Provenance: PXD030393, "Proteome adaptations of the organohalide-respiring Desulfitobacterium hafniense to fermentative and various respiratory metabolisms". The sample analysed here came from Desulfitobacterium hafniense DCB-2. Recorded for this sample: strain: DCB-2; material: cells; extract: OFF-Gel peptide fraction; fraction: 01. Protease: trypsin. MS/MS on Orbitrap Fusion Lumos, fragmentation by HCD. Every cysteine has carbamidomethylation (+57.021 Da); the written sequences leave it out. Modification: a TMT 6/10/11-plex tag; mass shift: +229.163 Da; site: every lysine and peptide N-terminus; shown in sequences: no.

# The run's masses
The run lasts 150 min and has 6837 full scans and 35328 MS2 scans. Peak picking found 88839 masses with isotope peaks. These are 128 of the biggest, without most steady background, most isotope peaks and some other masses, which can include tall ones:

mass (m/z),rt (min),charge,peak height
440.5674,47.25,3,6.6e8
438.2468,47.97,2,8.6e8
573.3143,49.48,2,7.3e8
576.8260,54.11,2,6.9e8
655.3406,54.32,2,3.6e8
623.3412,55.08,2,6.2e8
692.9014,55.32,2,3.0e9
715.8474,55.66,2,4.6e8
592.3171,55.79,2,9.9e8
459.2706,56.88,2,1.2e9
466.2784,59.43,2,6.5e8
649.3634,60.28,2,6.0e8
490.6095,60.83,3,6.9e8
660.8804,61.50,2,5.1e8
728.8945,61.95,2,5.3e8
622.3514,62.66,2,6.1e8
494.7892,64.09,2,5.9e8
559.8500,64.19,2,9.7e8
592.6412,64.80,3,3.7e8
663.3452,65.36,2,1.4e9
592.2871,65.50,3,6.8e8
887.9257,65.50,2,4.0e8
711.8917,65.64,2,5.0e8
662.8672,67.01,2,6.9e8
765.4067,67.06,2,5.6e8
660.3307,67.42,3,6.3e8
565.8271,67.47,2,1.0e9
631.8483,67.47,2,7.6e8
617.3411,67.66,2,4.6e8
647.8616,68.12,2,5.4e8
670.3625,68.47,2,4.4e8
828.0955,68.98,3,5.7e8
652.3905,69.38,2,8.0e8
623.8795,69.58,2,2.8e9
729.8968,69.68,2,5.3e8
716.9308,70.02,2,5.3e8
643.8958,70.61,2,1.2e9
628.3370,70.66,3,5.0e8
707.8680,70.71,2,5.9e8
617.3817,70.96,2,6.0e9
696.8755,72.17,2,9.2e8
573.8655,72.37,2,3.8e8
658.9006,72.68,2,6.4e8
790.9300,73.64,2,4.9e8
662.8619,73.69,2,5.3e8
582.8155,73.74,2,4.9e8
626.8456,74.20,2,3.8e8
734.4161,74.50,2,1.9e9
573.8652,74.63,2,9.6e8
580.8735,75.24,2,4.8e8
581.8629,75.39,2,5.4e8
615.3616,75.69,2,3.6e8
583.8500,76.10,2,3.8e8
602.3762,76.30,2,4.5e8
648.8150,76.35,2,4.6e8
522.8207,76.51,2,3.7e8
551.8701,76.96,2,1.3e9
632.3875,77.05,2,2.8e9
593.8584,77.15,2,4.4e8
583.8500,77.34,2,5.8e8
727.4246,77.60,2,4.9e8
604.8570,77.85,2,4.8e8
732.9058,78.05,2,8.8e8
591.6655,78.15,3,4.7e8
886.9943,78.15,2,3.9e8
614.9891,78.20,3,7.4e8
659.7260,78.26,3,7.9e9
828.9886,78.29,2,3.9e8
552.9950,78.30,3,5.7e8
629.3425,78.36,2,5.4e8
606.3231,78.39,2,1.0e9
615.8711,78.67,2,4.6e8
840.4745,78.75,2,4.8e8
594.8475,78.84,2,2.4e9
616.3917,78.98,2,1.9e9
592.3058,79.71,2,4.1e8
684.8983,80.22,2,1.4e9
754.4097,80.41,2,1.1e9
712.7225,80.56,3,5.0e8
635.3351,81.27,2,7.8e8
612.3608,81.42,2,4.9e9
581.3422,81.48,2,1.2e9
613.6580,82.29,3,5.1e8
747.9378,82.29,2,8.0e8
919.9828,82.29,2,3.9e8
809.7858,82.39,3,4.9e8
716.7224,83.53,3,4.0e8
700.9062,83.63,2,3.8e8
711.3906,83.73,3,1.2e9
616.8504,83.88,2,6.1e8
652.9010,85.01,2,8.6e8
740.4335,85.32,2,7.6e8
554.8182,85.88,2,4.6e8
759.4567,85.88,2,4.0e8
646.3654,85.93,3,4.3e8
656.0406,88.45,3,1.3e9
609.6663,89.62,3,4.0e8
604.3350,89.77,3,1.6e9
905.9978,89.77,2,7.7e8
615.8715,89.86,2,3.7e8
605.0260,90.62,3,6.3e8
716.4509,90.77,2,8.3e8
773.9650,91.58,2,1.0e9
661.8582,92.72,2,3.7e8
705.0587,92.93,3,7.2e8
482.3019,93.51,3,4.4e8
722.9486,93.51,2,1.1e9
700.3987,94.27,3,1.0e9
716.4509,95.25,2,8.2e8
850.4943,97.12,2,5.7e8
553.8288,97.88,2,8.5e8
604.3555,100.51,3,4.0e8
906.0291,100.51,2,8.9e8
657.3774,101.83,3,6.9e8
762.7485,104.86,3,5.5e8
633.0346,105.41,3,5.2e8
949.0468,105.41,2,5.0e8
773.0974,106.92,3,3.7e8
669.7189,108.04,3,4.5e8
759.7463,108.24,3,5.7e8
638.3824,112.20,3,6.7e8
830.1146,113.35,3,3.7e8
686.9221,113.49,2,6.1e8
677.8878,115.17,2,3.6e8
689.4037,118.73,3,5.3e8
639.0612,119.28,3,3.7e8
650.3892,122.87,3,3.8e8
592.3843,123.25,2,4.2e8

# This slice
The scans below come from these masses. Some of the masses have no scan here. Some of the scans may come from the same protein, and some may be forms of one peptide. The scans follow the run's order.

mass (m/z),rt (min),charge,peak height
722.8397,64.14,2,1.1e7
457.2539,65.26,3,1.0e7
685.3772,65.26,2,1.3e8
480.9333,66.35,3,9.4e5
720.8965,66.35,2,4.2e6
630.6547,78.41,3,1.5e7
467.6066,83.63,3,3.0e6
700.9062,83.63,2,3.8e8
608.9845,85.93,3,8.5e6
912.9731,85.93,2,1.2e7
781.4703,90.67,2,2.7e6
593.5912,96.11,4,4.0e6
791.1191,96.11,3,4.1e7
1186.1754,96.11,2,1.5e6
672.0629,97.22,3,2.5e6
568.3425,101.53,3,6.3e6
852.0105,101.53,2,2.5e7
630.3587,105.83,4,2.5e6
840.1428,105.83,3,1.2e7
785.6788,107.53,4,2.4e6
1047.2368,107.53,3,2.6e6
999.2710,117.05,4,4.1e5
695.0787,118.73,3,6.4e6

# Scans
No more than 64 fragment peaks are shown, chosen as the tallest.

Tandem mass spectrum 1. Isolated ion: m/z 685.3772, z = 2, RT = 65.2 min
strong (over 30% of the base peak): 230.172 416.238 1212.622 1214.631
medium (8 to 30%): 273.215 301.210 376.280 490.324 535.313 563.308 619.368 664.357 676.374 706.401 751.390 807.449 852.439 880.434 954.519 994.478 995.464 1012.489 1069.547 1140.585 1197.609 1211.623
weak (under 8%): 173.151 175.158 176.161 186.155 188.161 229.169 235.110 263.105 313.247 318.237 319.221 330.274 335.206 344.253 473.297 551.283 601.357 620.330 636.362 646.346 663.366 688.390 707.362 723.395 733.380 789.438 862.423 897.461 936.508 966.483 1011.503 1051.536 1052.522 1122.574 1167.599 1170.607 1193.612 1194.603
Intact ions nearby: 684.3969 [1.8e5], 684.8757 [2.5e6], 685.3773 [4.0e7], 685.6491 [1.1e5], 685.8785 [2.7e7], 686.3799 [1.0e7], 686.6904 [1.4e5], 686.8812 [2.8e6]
Marked peaks:
230.17 cleaved tag
235.11 internal DF-28
263.11 internal DF
273.22 a1
301.21 b1
376.28 y1
416.24 b2
473.30 y2-17
490.32 y2
535.31 a3
563.31 b3
601.36 y3-18
619.37 y3
636.36 a4
646.35 b4-18
664.36 b4
676.37 p-18(2+)
688.39 y4-18
706.40 y4
723.40 a5
733.38 b5-18
751.39 b5
789.44 y5-18
807.45 y5
852.44 a6
862.42 b6-18
880.43 b6
936.51 y6-18
954.52 y6
966.48 a7
994.48 b7
1051.54 y7-18
1052.52 y7-17
1069.55 y7
Putative peptide: ADFTSENK (confidence 99%)

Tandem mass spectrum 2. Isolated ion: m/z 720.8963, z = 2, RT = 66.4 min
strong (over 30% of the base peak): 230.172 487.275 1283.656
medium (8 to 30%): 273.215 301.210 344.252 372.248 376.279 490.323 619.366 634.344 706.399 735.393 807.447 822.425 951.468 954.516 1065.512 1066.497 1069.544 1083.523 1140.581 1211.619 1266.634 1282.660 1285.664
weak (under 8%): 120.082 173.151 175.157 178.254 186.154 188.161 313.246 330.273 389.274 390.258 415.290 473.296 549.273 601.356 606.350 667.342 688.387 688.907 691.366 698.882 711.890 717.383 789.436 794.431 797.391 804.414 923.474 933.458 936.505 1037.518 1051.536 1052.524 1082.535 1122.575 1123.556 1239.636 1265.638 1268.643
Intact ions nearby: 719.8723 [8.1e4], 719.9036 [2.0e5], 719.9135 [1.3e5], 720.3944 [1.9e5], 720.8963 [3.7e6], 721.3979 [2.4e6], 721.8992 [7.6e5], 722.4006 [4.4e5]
Against scan 1, the neutral mass is about 71.04 Da heavier. Recurring here: scan 1's b1, y1, y2, y3, y4, y5, y6 and y7. Moved by the same mass: that scan's b2 to 487.28 (b3 here), b3 to 634.34 (b4 here), b4 to 735.39 (b5 here), b5 to 822.43 (b6 here), b6 to 951.47 (b7 here).
Marked peaks:
120.08 immonium F
230.17 cleaved tag
273.22 a1
301.21 b1
344.25 a2
372.25 b2
376.28 y1
473.30 y2-17
487.28 b3
490.32 y2
601.36 y3-18
606.35 a4
619.37 y3
634.34 b4
688.39 y4-18
706.40 y4
711.89 p-18(2+)
717.38 b5-18
735.39 b5
789.44 y5-18
794.43 a6
804.41 b6-18
807.45 y5
822.43 b6
923.47 a7
933.46 b7-18
936.51 y6-18
951.47 b7
954.52 y6
1037.52 a8
1051.54 y7-18
1052.52 y7-17
1065.51 b8
1069.54 y7
1122.58 y8-18
1123.56 y8-17
1140.58 y8
Putative peptide: AADFTSENK (confidence 99%)

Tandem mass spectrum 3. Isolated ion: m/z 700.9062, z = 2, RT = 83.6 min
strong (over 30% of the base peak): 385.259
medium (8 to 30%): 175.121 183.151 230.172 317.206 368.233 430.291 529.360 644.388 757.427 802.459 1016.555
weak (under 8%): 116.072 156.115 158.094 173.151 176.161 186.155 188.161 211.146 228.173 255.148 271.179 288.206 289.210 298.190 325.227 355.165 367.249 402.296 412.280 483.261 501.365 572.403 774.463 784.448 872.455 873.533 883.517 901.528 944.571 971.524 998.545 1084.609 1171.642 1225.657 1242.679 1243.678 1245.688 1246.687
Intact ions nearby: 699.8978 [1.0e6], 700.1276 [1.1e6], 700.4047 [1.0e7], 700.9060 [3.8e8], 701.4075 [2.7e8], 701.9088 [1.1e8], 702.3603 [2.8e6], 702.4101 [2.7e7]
Marked peaks:
158.09 y1-17
175.12 y1
183.15 internal PI-28
211.15 internal PI
230.17 cleaved tag
271.18 y2-17
288.21 y2
289.21 a1
317.21 b1
367.25 y3-18
368.23 y3-17
385.26 y3
402.30 a2
412.28 b2-18
430.29 b2
483.26 y4-17
501.37 a3
529.36 b3
644.39 b4
757.43 y7
774.46 a6
784.45 b6-18
802.46 b6
872.46 y8
873.53 a7
883.52 b7-18
901.53 b7
971.52 y9
998.55 b8-18
1016.56 b8
1084.61 y10
Putative peptide: SLVDGTVDPIR (confidence 99%)

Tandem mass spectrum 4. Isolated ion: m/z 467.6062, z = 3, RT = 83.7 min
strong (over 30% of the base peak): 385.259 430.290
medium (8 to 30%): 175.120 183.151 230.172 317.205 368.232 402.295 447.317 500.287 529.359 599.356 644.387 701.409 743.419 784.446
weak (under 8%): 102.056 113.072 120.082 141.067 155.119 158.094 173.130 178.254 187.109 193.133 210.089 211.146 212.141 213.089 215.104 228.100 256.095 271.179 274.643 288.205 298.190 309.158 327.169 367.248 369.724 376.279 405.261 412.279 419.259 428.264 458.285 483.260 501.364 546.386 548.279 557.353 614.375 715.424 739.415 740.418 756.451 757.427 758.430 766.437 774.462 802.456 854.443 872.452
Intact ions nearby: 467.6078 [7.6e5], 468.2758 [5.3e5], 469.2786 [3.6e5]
The same neutral mass as scan 3, in a different charge state and at about the same time. Shared peaks include that scan's b3, b4, b6, y1, y2, y3, y7 and y8.
Marked peaks:
158.09 y1-17
175.12 y1
183.15 internal PI-28
187.11 internal VD-28
193.13 y3(2+)
211.15 internal PI
213.09 internal DP
215.10 internal VD
230.17 cleaved tag
271.18 y2-17
288.21 y2
317.21 b1
367.25 y3-18
368.23 y3-17
385.26 y3
402.30 a2
412.28 b2-18
430.29 b2
483.26 y4-17
500.29 y4
501.36 a3
529.36 b3
599.36 y5
644.39 b4
701.41 b5
739.42 y7-18
757.43 y7
774.46 a6
784.45 b6-18
802.46 b6
854.44 y8-18
872.45 y8
Putative peptide: SLVDGTVDPIR (confidence 99%)

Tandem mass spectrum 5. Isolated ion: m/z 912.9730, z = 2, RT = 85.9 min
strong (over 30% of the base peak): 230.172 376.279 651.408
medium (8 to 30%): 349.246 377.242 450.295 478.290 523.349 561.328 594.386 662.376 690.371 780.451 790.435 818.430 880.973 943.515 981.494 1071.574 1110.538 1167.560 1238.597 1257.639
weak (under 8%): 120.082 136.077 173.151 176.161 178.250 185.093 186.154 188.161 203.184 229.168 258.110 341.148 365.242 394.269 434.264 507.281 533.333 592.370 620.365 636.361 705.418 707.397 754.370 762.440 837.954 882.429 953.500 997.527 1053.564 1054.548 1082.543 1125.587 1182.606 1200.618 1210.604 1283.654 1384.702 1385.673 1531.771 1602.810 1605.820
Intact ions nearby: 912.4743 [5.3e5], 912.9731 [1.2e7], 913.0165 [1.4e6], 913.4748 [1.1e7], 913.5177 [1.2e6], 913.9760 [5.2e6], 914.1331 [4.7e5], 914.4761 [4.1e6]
Marked peaks:
120.08 immonium F
136.08 immonium Y
230.17 cleaved tag
258.11 internal EGA
349.25 a1
376.28 y1
377.24 b1
450.30 a2
478.29 b2
523.35 y2
561.33 b3-64
594.39 y3
651.41 y4
690.37 b4-64
754.37 b4
762.44 y5-18
780.45 y5
818.43 b5-64
880.97 p-64(2+)
882.43 b5
943.52 y6
981.49 b6-64
1053.56 y7-18
1054.55 y7-17
1071.57 y7
1110.54 b7-64
1167.56 b8-64
1182.61 y8-18
1200.62 y8
1238.60 b9-64
1283.65 y9-64
1384.70 y10-64
1385.67 b10-64
Putative peptide: FTM[+15.9949]EQYEGAFK (confidence 99%)

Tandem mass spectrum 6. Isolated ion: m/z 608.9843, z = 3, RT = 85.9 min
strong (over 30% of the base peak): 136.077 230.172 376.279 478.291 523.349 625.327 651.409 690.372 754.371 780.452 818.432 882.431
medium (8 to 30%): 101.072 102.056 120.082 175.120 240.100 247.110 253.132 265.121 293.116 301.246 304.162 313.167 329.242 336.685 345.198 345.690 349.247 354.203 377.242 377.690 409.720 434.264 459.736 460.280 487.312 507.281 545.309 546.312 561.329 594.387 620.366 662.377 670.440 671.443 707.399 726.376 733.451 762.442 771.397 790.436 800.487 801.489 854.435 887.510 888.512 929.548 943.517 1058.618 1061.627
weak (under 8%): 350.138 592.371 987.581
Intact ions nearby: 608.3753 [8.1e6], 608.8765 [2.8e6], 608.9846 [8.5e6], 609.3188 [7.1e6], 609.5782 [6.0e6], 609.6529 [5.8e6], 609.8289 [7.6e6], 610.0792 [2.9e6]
The same neutral mass as scan 5, at another charge and at about the same time. The peaks in common include scan 5's b4, b5, y1, y2, y3, y4, y5 and y6.
Marked peaks:
101.07 immonium Q
102.06 immonium E
120.08 immonium F
136.08 immonium Y
230.17 cleaved tag
265.12 internal YE-28
293.12 internal YE
349.25 a1
350.14 internal YEG
376.28 y1
377.24 b1
460.28 b2-18
478.29 b2
523.35 y2
561.33 b3-64
594.39 y3
625.33 b3
651.41 y4
690.37 b4-64
726.38 a4
754.37 b4
762.44 y5-18
780.45 y5
818.43 b5-64
854.44 a5
882.43 b5
943.52 y6
Putative peptide: FTM[+15.9949]EQYEGAFK (confidence 99%)

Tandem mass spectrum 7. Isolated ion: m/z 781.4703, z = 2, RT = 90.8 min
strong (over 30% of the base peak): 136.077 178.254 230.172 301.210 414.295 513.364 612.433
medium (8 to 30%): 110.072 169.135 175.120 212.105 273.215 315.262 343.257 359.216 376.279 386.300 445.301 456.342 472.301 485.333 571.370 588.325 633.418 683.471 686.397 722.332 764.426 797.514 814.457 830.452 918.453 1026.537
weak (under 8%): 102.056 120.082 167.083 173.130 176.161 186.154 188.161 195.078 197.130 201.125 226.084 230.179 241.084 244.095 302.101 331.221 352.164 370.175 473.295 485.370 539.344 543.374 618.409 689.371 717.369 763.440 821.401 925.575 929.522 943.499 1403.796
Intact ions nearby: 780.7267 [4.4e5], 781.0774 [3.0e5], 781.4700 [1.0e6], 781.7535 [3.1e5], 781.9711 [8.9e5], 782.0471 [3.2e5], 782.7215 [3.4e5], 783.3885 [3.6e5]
Marked peaks:
102.06 immonium E
230.17 cleaved tag
273.22 a1
301.21 b1
376.28 y1
445.30 a3
473.30 b3
588.33 b4
633.42 y4
689.37 a5
717.37 b5
830.45 b6
929.52 b7
Putative peptide: ATADELVSGLK (confidence 85%)

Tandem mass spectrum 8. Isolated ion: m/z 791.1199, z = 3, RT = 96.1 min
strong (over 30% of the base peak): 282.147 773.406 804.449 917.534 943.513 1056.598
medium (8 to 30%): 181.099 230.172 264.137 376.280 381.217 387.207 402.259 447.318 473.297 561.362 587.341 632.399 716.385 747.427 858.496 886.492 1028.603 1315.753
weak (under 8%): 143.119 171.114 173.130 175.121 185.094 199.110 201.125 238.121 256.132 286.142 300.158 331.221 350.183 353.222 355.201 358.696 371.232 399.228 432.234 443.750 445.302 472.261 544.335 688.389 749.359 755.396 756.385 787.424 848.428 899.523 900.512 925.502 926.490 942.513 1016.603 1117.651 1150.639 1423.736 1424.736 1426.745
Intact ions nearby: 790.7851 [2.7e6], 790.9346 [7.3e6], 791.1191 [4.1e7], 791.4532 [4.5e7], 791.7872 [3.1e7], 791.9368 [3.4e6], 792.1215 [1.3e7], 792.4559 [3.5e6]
Marked peaks:
143.12 internal GI-28
171.11 internal GI
173.13 internal TV-28
181.10 internal PT-18
199.11 internal PT
201.13 internal TV
230.17 cleaved tag
282.15 internal EGI-18
286.14 internal IGD
300.16 internal EGI
331.22 b1
371.23 internal TVIG
376.28 y1
399.23 internal PTTV
402.26 b2
445.30 a3
447.32 y2
473.30 b3
544.34 y3-17
561.36 y3
587.34 b4
632.40 y4
688.39 a5
716.39 b5
747.43 y5
755.40 b6-18
756.39 b6-17
773.41 b6
787.42 y6-17
804.45 y6
858.50 a7
886.49 b7
899.52 y7-18
900.51 y7-17
917.53 y7
925.50 b8-18
926.49 b8-17
943.51 b8
1016.60 y8
1028.60 a9
1056.60 b9
1117.65 y9
1315.75 y11
Putative peptide: TAANEGIGLPTTVIGDANAK (confidence 99%)

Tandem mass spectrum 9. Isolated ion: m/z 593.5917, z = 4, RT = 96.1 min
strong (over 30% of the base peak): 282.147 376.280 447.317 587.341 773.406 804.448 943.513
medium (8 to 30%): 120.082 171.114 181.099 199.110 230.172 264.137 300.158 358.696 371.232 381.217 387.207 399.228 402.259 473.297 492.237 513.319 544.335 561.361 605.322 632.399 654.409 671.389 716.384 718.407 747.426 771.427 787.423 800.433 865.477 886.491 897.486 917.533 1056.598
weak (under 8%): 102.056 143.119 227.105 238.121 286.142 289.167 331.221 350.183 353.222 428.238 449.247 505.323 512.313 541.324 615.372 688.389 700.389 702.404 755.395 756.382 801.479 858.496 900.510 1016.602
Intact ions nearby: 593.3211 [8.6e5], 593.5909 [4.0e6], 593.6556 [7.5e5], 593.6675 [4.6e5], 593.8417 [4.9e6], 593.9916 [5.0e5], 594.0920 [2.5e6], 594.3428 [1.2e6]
Same neutral mass as scan 8, in a different charge state and at about the same time. Recurring here: that scan's y1, y2, y3, y4, y5, y6, y7 and y8.
Marked peaks:
102.06 immonium E
143.12 internal GI-28
171.11 internal GI
181.10 internal PT-18
199.11 internal PT
230.17 cleaved tag
282.15 internal EGI-18
286.14 internal IGD
300.16 internal EGI
331.22 b1
371.23 internal TVIG
376.28 y1
399.23 internal PTTV
402.26 b2
447.32 y2
473.30 b3
512.31 internal PTTVI
544.34 y3-17
561.36 y3
587.34 b4
615.37 y4-17
632.40 y4
688.39 a5
716.38 b5
747.43 y5
755.40 b6-18
756.38 b6-17
773.41 b6
787.42 y6-17
804.45 y6
858.50 a7
886.49 b7
900.51 y7-17
917.53 y7
943.51 b8
1016.60 y8
1056.60 b9
Putative peptide: TAANEGIGLPTTVIGDANAK (confidence 99%)

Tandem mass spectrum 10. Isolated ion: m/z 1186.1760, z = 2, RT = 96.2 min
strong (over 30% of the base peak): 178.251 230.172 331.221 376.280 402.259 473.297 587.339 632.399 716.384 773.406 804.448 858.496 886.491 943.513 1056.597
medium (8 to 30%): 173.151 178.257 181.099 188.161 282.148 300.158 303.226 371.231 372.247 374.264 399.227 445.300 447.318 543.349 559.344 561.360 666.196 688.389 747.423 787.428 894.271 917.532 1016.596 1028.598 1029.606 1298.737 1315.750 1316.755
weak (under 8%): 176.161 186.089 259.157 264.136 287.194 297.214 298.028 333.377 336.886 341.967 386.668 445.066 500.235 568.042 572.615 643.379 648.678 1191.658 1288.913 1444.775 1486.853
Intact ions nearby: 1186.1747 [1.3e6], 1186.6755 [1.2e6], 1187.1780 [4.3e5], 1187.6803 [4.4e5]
The same neutral mass as scan 9, in a different charge state and at about the same time. Shared peaks include scan 9's y1, y2, y3, y4, y5, y6, y7 and y8.
Marked peaks:
186.09 internal AN
230.17 cleaved tag
282.15 internal EGI-18
300.16 internal EGI
303.23 a1
331.22 b1
371.23 internal TVIG
374.26 a2
376.28 y1
399.23 internal PTTV
402.26 b2
445.30 a3
447.32 y2
473.30 b3
543.35 y3-18
559.34 a4
561.36 y3
587.34 b4
632.40 y4
688.39 a5
716.38 b5
747.42 y5
773.41 b6
787.43 y6-17
804.45 y6
858.50 a7
886.49 b7
917.53 y7
943.51 b8
1016.60 y8
1028.60 a9
1056.60 b9
1298.74 y11-17
1315.75 y11
1316.76 y11 13C
Putative peptide: TAANEGIGLPTTVIGDANAK (confidence 99%)

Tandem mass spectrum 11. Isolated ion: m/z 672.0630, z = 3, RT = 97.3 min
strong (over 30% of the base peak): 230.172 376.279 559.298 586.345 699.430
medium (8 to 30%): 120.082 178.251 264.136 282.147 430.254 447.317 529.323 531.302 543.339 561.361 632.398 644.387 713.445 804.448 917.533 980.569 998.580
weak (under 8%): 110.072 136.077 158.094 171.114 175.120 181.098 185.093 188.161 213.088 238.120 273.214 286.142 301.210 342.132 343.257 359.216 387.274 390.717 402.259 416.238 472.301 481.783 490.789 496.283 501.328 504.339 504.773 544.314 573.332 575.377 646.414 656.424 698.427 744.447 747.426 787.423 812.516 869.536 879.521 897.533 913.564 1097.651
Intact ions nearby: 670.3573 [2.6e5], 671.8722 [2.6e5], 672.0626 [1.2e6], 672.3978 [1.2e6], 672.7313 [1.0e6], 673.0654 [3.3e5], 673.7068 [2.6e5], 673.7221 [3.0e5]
Relative to scan 10, this peptide measures about 357.17 Da lighter. The peaks in common include scan 10's y1, y2, y3, y4, y5, y6 and y7. Shifted by that mass: that scan's b5 to 359.22 (b1 here), b6 to 416.24 (b2 here), b7 to 529.32 (b3 here), b8 to 586.35 (b4 here), b9 to 699.43 (b5 here).
Marked peaks:
171.11 internal GI
230.17 cleaved tag
286.14 internal IGD
359.22 b1
376.28 y1
416.24 b2
447.32 y2
501.33 a3
529.32 b3
561.36 y3
586.35 b4
632.40 y4
699.43 b5
747.43 y5
787.42 y6-17
804.45 y6
869.54 a7
879.52 b7-18
897.53 b7
917.53 y7
980.57 b8-18
998.58 b8
1097.65 b9
Putative peptide: EGIGLPTTVIGDANAK (confidence 99%)

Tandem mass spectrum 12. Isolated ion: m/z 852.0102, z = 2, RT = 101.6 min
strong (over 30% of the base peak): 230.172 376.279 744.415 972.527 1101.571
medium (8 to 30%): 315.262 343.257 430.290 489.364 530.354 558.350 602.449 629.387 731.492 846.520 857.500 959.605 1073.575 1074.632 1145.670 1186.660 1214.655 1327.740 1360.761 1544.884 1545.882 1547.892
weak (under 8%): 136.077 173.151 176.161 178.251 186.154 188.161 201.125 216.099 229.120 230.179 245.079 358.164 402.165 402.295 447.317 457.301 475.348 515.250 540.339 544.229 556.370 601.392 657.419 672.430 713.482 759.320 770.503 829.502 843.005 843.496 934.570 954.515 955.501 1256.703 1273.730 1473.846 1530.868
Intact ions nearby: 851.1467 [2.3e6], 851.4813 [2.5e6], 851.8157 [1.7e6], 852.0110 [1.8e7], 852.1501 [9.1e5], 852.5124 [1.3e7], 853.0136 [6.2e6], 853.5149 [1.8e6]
Marked peaks:
201.13 internal DI-28
216.10 internal SQ
229.12 internal DI
230.17 cleaved tag
245.08 internal DE
315.26 a1
343.26 b1
358.16 internal IDE
376.28 y1
402.17 internal SQAD
402.30 a2
430.29 b2
489.36 y2
530.35 a3
540.34 b3-18
558.35 b3
601.39 a4
602.45 y3
629.39 b4
713.48 y4-18
731.49 y4
744.42 b5
829.50 a6
843.01 p-18(2+)
843.50 p-17(2+)
846.52 y5
857.50 b6
954.52 b7-18
955.50 b7-17
959.61 y6
972.53 b7
1073.58 a8
1074.63 y7
1101.57 b8
1145.67 y8
1186.66 a9
1214.66 b9
1256.70 y9-17
1273.73 y9
1327.74 b10
1360.76 y10
Putative peptide: LSQADIDEIIK (confidence 99%)

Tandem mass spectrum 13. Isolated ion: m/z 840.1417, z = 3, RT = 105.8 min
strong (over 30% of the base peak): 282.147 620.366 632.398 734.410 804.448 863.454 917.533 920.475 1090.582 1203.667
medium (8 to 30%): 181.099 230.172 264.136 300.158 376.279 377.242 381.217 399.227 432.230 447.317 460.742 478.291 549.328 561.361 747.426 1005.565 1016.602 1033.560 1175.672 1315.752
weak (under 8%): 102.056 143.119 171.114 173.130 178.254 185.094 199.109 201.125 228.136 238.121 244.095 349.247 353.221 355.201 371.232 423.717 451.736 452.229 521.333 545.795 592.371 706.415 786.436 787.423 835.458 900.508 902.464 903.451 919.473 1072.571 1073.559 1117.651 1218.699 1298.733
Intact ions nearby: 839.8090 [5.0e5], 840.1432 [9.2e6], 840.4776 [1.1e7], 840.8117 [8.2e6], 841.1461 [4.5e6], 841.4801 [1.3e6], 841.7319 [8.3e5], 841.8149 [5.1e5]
Compared with scan 8, the neutral mass is about 147.07 Da heavier. The peaks in common include that scan's y3, y4, y5, y6, y7, y8, y9 and y11. Moved by the same mass: scan 8's b1 to 478.29 (b2 here), b2 to 549.33 (b3 here), b3 to 620.37 (b4 here), b4 to 734.41 (b5 here), b5 to 863.45 (b6 here).
Marked peaks:
102.06 immonium E
143.12 internal GI-28
171.11 internal GI
173.13 internal TV-28
181.10 internal PT-18
199.11 internal PT
201.13 internal TV
228.14 internal GIG
230.17 cleaved tag
244.10 internal NE
282.15 internal EGI-18
300.16 internal EGI
349.25 a1
371.23 internal TVIG
376.28 y1
377.24 b1
399.23 internal PTTV
447.32 y2
478.29 b2
521.33 a3
549.33 b3
561.36 y3
592.37 a4
620.37 b4
632.40 y4
706.42 y12-17(2+)
734.41 b5
747.43 y5
786.44 y6-18
787.42 y6-17
804.45 y6
835.46 a6
863.45 b6
900.51 y7-17
902.46 b7-18
903.45 b7-17
917.53 y7
920.48 b7
1005.57 a8
1016.60 y8
1033.56 b8
1072.57 b9-18
1073.56 b9-17
1090.58 b9
1117.65 y9
1175.67 a10
1203.67 b10
1218.70 y10
1298.73 y11-17
1315.75 y11
Putative peptide: FTAANEGIGLPTTVIGDANAK (confidence 99%)

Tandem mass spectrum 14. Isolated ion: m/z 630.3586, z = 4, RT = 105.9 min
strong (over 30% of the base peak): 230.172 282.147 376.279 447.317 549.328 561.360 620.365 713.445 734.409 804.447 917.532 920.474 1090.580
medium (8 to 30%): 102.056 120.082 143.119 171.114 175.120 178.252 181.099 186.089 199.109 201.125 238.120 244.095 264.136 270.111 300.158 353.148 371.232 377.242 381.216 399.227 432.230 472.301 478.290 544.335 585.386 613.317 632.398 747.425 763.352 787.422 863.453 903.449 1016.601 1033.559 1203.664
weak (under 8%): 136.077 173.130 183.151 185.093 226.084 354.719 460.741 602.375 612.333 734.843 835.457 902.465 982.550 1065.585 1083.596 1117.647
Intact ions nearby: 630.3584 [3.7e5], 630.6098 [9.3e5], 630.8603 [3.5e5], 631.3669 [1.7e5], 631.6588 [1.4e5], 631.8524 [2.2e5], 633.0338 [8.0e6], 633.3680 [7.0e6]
Same neutral mass as scan 13, at another charge and at about the same time. Recurring here: that scan's y2, y3, y4, y5, y6, y7, y8 and y9.
Marked peaks:
102.06 immonium E
120.08 immonium F
143.12 internal GI-28
171.11 internal GI
173.13 internal TV-28
181.10 internal PT-18
186.09 internal AN
199.11 internal PT
201.13 internal TV
226.08 internal NE-18
230.17 cleaved tag
244.10 internal NE
282.15 internal EGI-18
300.16 internal EGI
371.23 internal TVIG
376.28 y1
377.24 b1
399.23 internal PTTV
447.32 y2
478.29 b2
544.34 y3-17
549.33 b3
561.36 y3
620.37 b4
632.40 y4
734.41 b5
747.43 y5
787.42 y6-17
804.45 y6
835.46 a6
863.45 b6
902.47 b7-18
903.45 b7-17
917.53 y7
920.47 b7
1016.60 y8
1033.56 b8
1090.58 b9
1117.65 y9
1203.66 b10
Putative peptide: FTAANEGIGLPTTVIGDANAK (confidence 99%)

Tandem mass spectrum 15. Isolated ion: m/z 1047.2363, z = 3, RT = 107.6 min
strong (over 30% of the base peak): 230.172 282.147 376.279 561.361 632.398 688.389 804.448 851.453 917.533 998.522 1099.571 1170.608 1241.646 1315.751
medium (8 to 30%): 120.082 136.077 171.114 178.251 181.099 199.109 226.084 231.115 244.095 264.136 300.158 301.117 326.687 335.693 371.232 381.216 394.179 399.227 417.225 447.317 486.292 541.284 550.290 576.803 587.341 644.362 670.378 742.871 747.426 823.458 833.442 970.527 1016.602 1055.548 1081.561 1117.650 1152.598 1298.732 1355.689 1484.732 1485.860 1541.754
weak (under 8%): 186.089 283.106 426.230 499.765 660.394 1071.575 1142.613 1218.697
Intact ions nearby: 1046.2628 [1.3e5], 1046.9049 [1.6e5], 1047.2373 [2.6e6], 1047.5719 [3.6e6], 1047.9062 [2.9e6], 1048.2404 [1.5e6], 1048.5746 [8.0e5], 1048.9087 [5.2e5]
Relative to scan 14, the neutral mass is about 621.28 Da heavier. Recurring here: that scan's y2, y3, y4, y5, y6, y7, y8 and y9. Moved by the same mass: that scan's b1 to 998.52 (b7 here), b2 to 1099.57 (b8 here), b3 to 1170.61 (b9 here), b4 to 1241.65 (b10 here), b5 to 1355.69 (b11 here).
Marked peaks:
120.08 immonium F
136.08 immonium Y
171.11 internal GI
181.10 internal PT-18
186.09 internal GQ
199.11 internal PT
226.08 internal NE-18
230.17 cleaved tag
244.10 internal NE
282.15 internal EGI-18
283.11 internal NEG-18
300.16 internal EGI
301.12 internal NEG
371.23 internal TVIG
376.28 y1
399.23 internal PTTV
447.32 y2
486.29 b3
561.36 y3
587.34 b4
632.40 y4
660.39 a5
670.38 b5-18
688.39 b5
747.43 y5
804.45 y6
823.46 a6
833.44 b6-18
851.45 b6
917.53 y7
970.53 a7
998.52 b7
1016.60 y8
1071.58 a8
1081.56 b8-18
1099.57 b8
1117.65 y9
1142.61 a9
1152.60 b9-18
1170.61 b9
1218.70 y10
1241.65 b10
1298.73 y11-17
1315.75 y11
1355.69 b11
1484.73 b12
1485.86 y13
1541.75 b13
Putative peptide: AGQTTYFTAANEGIGLPTTVIGDANAK (confidence 99%)

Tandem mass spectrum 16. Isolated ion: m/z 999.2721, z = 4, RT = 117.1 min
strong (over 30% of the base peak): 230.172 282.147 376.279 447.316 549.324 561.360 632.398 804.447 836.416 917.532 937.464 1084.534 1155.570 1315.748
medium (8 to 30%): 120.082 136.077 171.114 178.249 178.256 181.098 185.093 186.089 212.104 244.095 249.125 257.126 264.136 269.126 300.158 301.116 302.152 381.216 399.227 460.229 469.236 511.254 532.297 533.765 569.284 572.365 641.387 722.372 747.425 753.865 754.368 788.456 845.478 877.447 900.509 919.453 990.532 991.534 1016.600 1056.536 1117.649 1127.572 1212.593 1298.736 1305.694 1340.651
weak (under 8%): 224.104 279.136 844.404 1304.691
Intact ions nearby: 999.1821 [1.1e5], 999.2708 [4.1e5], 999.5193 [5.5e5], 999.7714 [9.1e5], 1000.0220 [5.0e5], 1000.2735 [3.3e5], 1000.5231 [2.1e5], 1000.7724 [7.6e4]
Relative to scan 15, the neutral mass is about 854.37 Da heavier. The peaks in common include scan 15's y3, y4, y5, y6, y7, y8, y9 and y11. Shifted by that mass: scan 15's b3 to 1340.65 (b10 here).
Marked peaks:
120.08 immonium F
136.08 immonium Y
171.11 internal GI
186.09 internal GQ
230.17 cleaved tag
244.10 internal NE
249.13 internal TF
257.13 internal AGQ
282.15 internal EGI-18
300.16 internal EGI
301.12 internal NEG
376.28 y1
399.23 internal PTTV
447.32 y2
532.30 b3
561.36 y3
632.40 y4
722.37 b4
747.43 y5
804.45 y6
836.42 b5
900.51 y7-17
917.53 y7
919.45 b6-18
937.46 b6
1016.60 y8
1056.54 a7
1084.53 b7
1117.65 y9
1127.57 a8
1155.57 b8
1212.59 b9
1298.74 y11-17
1315.75 y11
1340.65 b10
Putative peptide: TNSW[+3.9949]NTFAGQTTYFTAANEGIGLPTTVIGDANAK (confidence 90%)

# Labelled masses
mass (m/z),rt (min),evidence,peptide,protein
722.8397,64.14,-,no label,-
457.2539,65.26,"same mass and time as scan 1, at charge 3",ADFTSENK,4Fe-4S ferredoxin iron-sulfur binding domain protein (B8G0Q8)
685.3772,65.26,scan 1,ADFTSENK,4Fe-4S ferredoxin iron-sulfur binding domain protein (B8G0Q8)
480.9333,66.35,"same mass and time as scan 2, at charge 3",AADFTSENK,4Fe-4S ferredoxin iron-sulfur binding domain protein (B8G0Q8)
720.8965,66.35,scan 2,AADFTSENK,4Fe-4S ferredoxin iron-sulfur binding domain protein (B8G0Q8)
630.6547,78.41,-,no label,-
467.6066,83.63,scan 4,SLVDGTVDPIR,Basic membrane lipoprotein (B8FSS9)
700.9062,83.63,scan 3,SLVDGTVDPIR,Basic membrane lipoprotein (B8FSS9)
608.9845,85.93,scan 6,FTM[+15.9949]EQYEGAFK,Basic membrane lipoprotein (B8FSS9)
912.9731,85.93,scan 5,FTM[+15.9949]EQYEGAFK,Basic membrane lipoprotein (B8FSS9)
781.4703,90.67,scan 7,ATADELVSGLK,Basic membrane lipoprotein (B8FSS9)
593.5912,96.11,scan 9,TAANEGIGLPTTVIGDANAK,Basic membrane lipoprotein (B8FSS9)
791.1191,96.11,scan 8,TAANEGIGLPTTVIGDANAK,Basic membrane lipoprotein (B8FSS9)
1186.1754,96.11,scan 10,TAANEGIGLPTTVIGDANAK,Basic membrane lipoprotein (B8FSS9)
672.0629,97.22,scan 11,EGIGLPTTVIGDANAK,Basic membrane lipoprotein (B8FSS9)
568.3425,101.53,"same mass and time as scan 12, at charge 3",LSQADIDEIIK,4Fe-4S ferredoxin iron-sulfur binding domain protein (B8G0Q8)
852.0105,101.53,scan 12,LSQADIDEIIK,4Fe-4S ferredoxin iron-sulfur binding domain protein (B8G0Q8)
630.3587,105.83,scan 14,FTAANEGIGLPTTVIGDANAK,Basic membrane lipoprotein (B8FSS9)
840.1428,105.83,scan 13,FTAANEGIGLPTTVIGDANAK,Basic membrane lipoprotein (B8FSS9)
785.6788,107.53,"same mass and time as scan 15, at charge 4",AGQTTYFTAANEGIGLPTTVIGDANAK,Basic membrane lipoprotein (B8FSS9)
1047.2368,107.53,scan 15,AGQTTYFTAANEGIGLPTTVIGDANAK,Basic membrane lipoprotein (B8FSS9)
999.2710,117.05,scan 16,TNSW[+3.9949]NTFAGQTTYFTAANEGIGLPTTVIGDANAK,Basic membrane lipoprotein (B8FSS9)
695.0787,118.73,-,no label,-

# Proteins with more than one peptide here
- Scans 1, 2 and 12: 3 peptides of 4Fe-4S ferredoxin iron-sulfur binding domain protein (Dhaf_0259, B8G0Q8). These scans cover residues 37-45 and 60-70 of its 264 residues.
- Scans 3, 4, 5, 6, 7, 8, 9, 10, 11, 13, 14, 15 and 16: 8 peptides of Basic membrane lipoprotein (Dhaf_2259, B8FSS9). These scans cover residues 302-335, 343-364 and 375-385 of its 394 residues.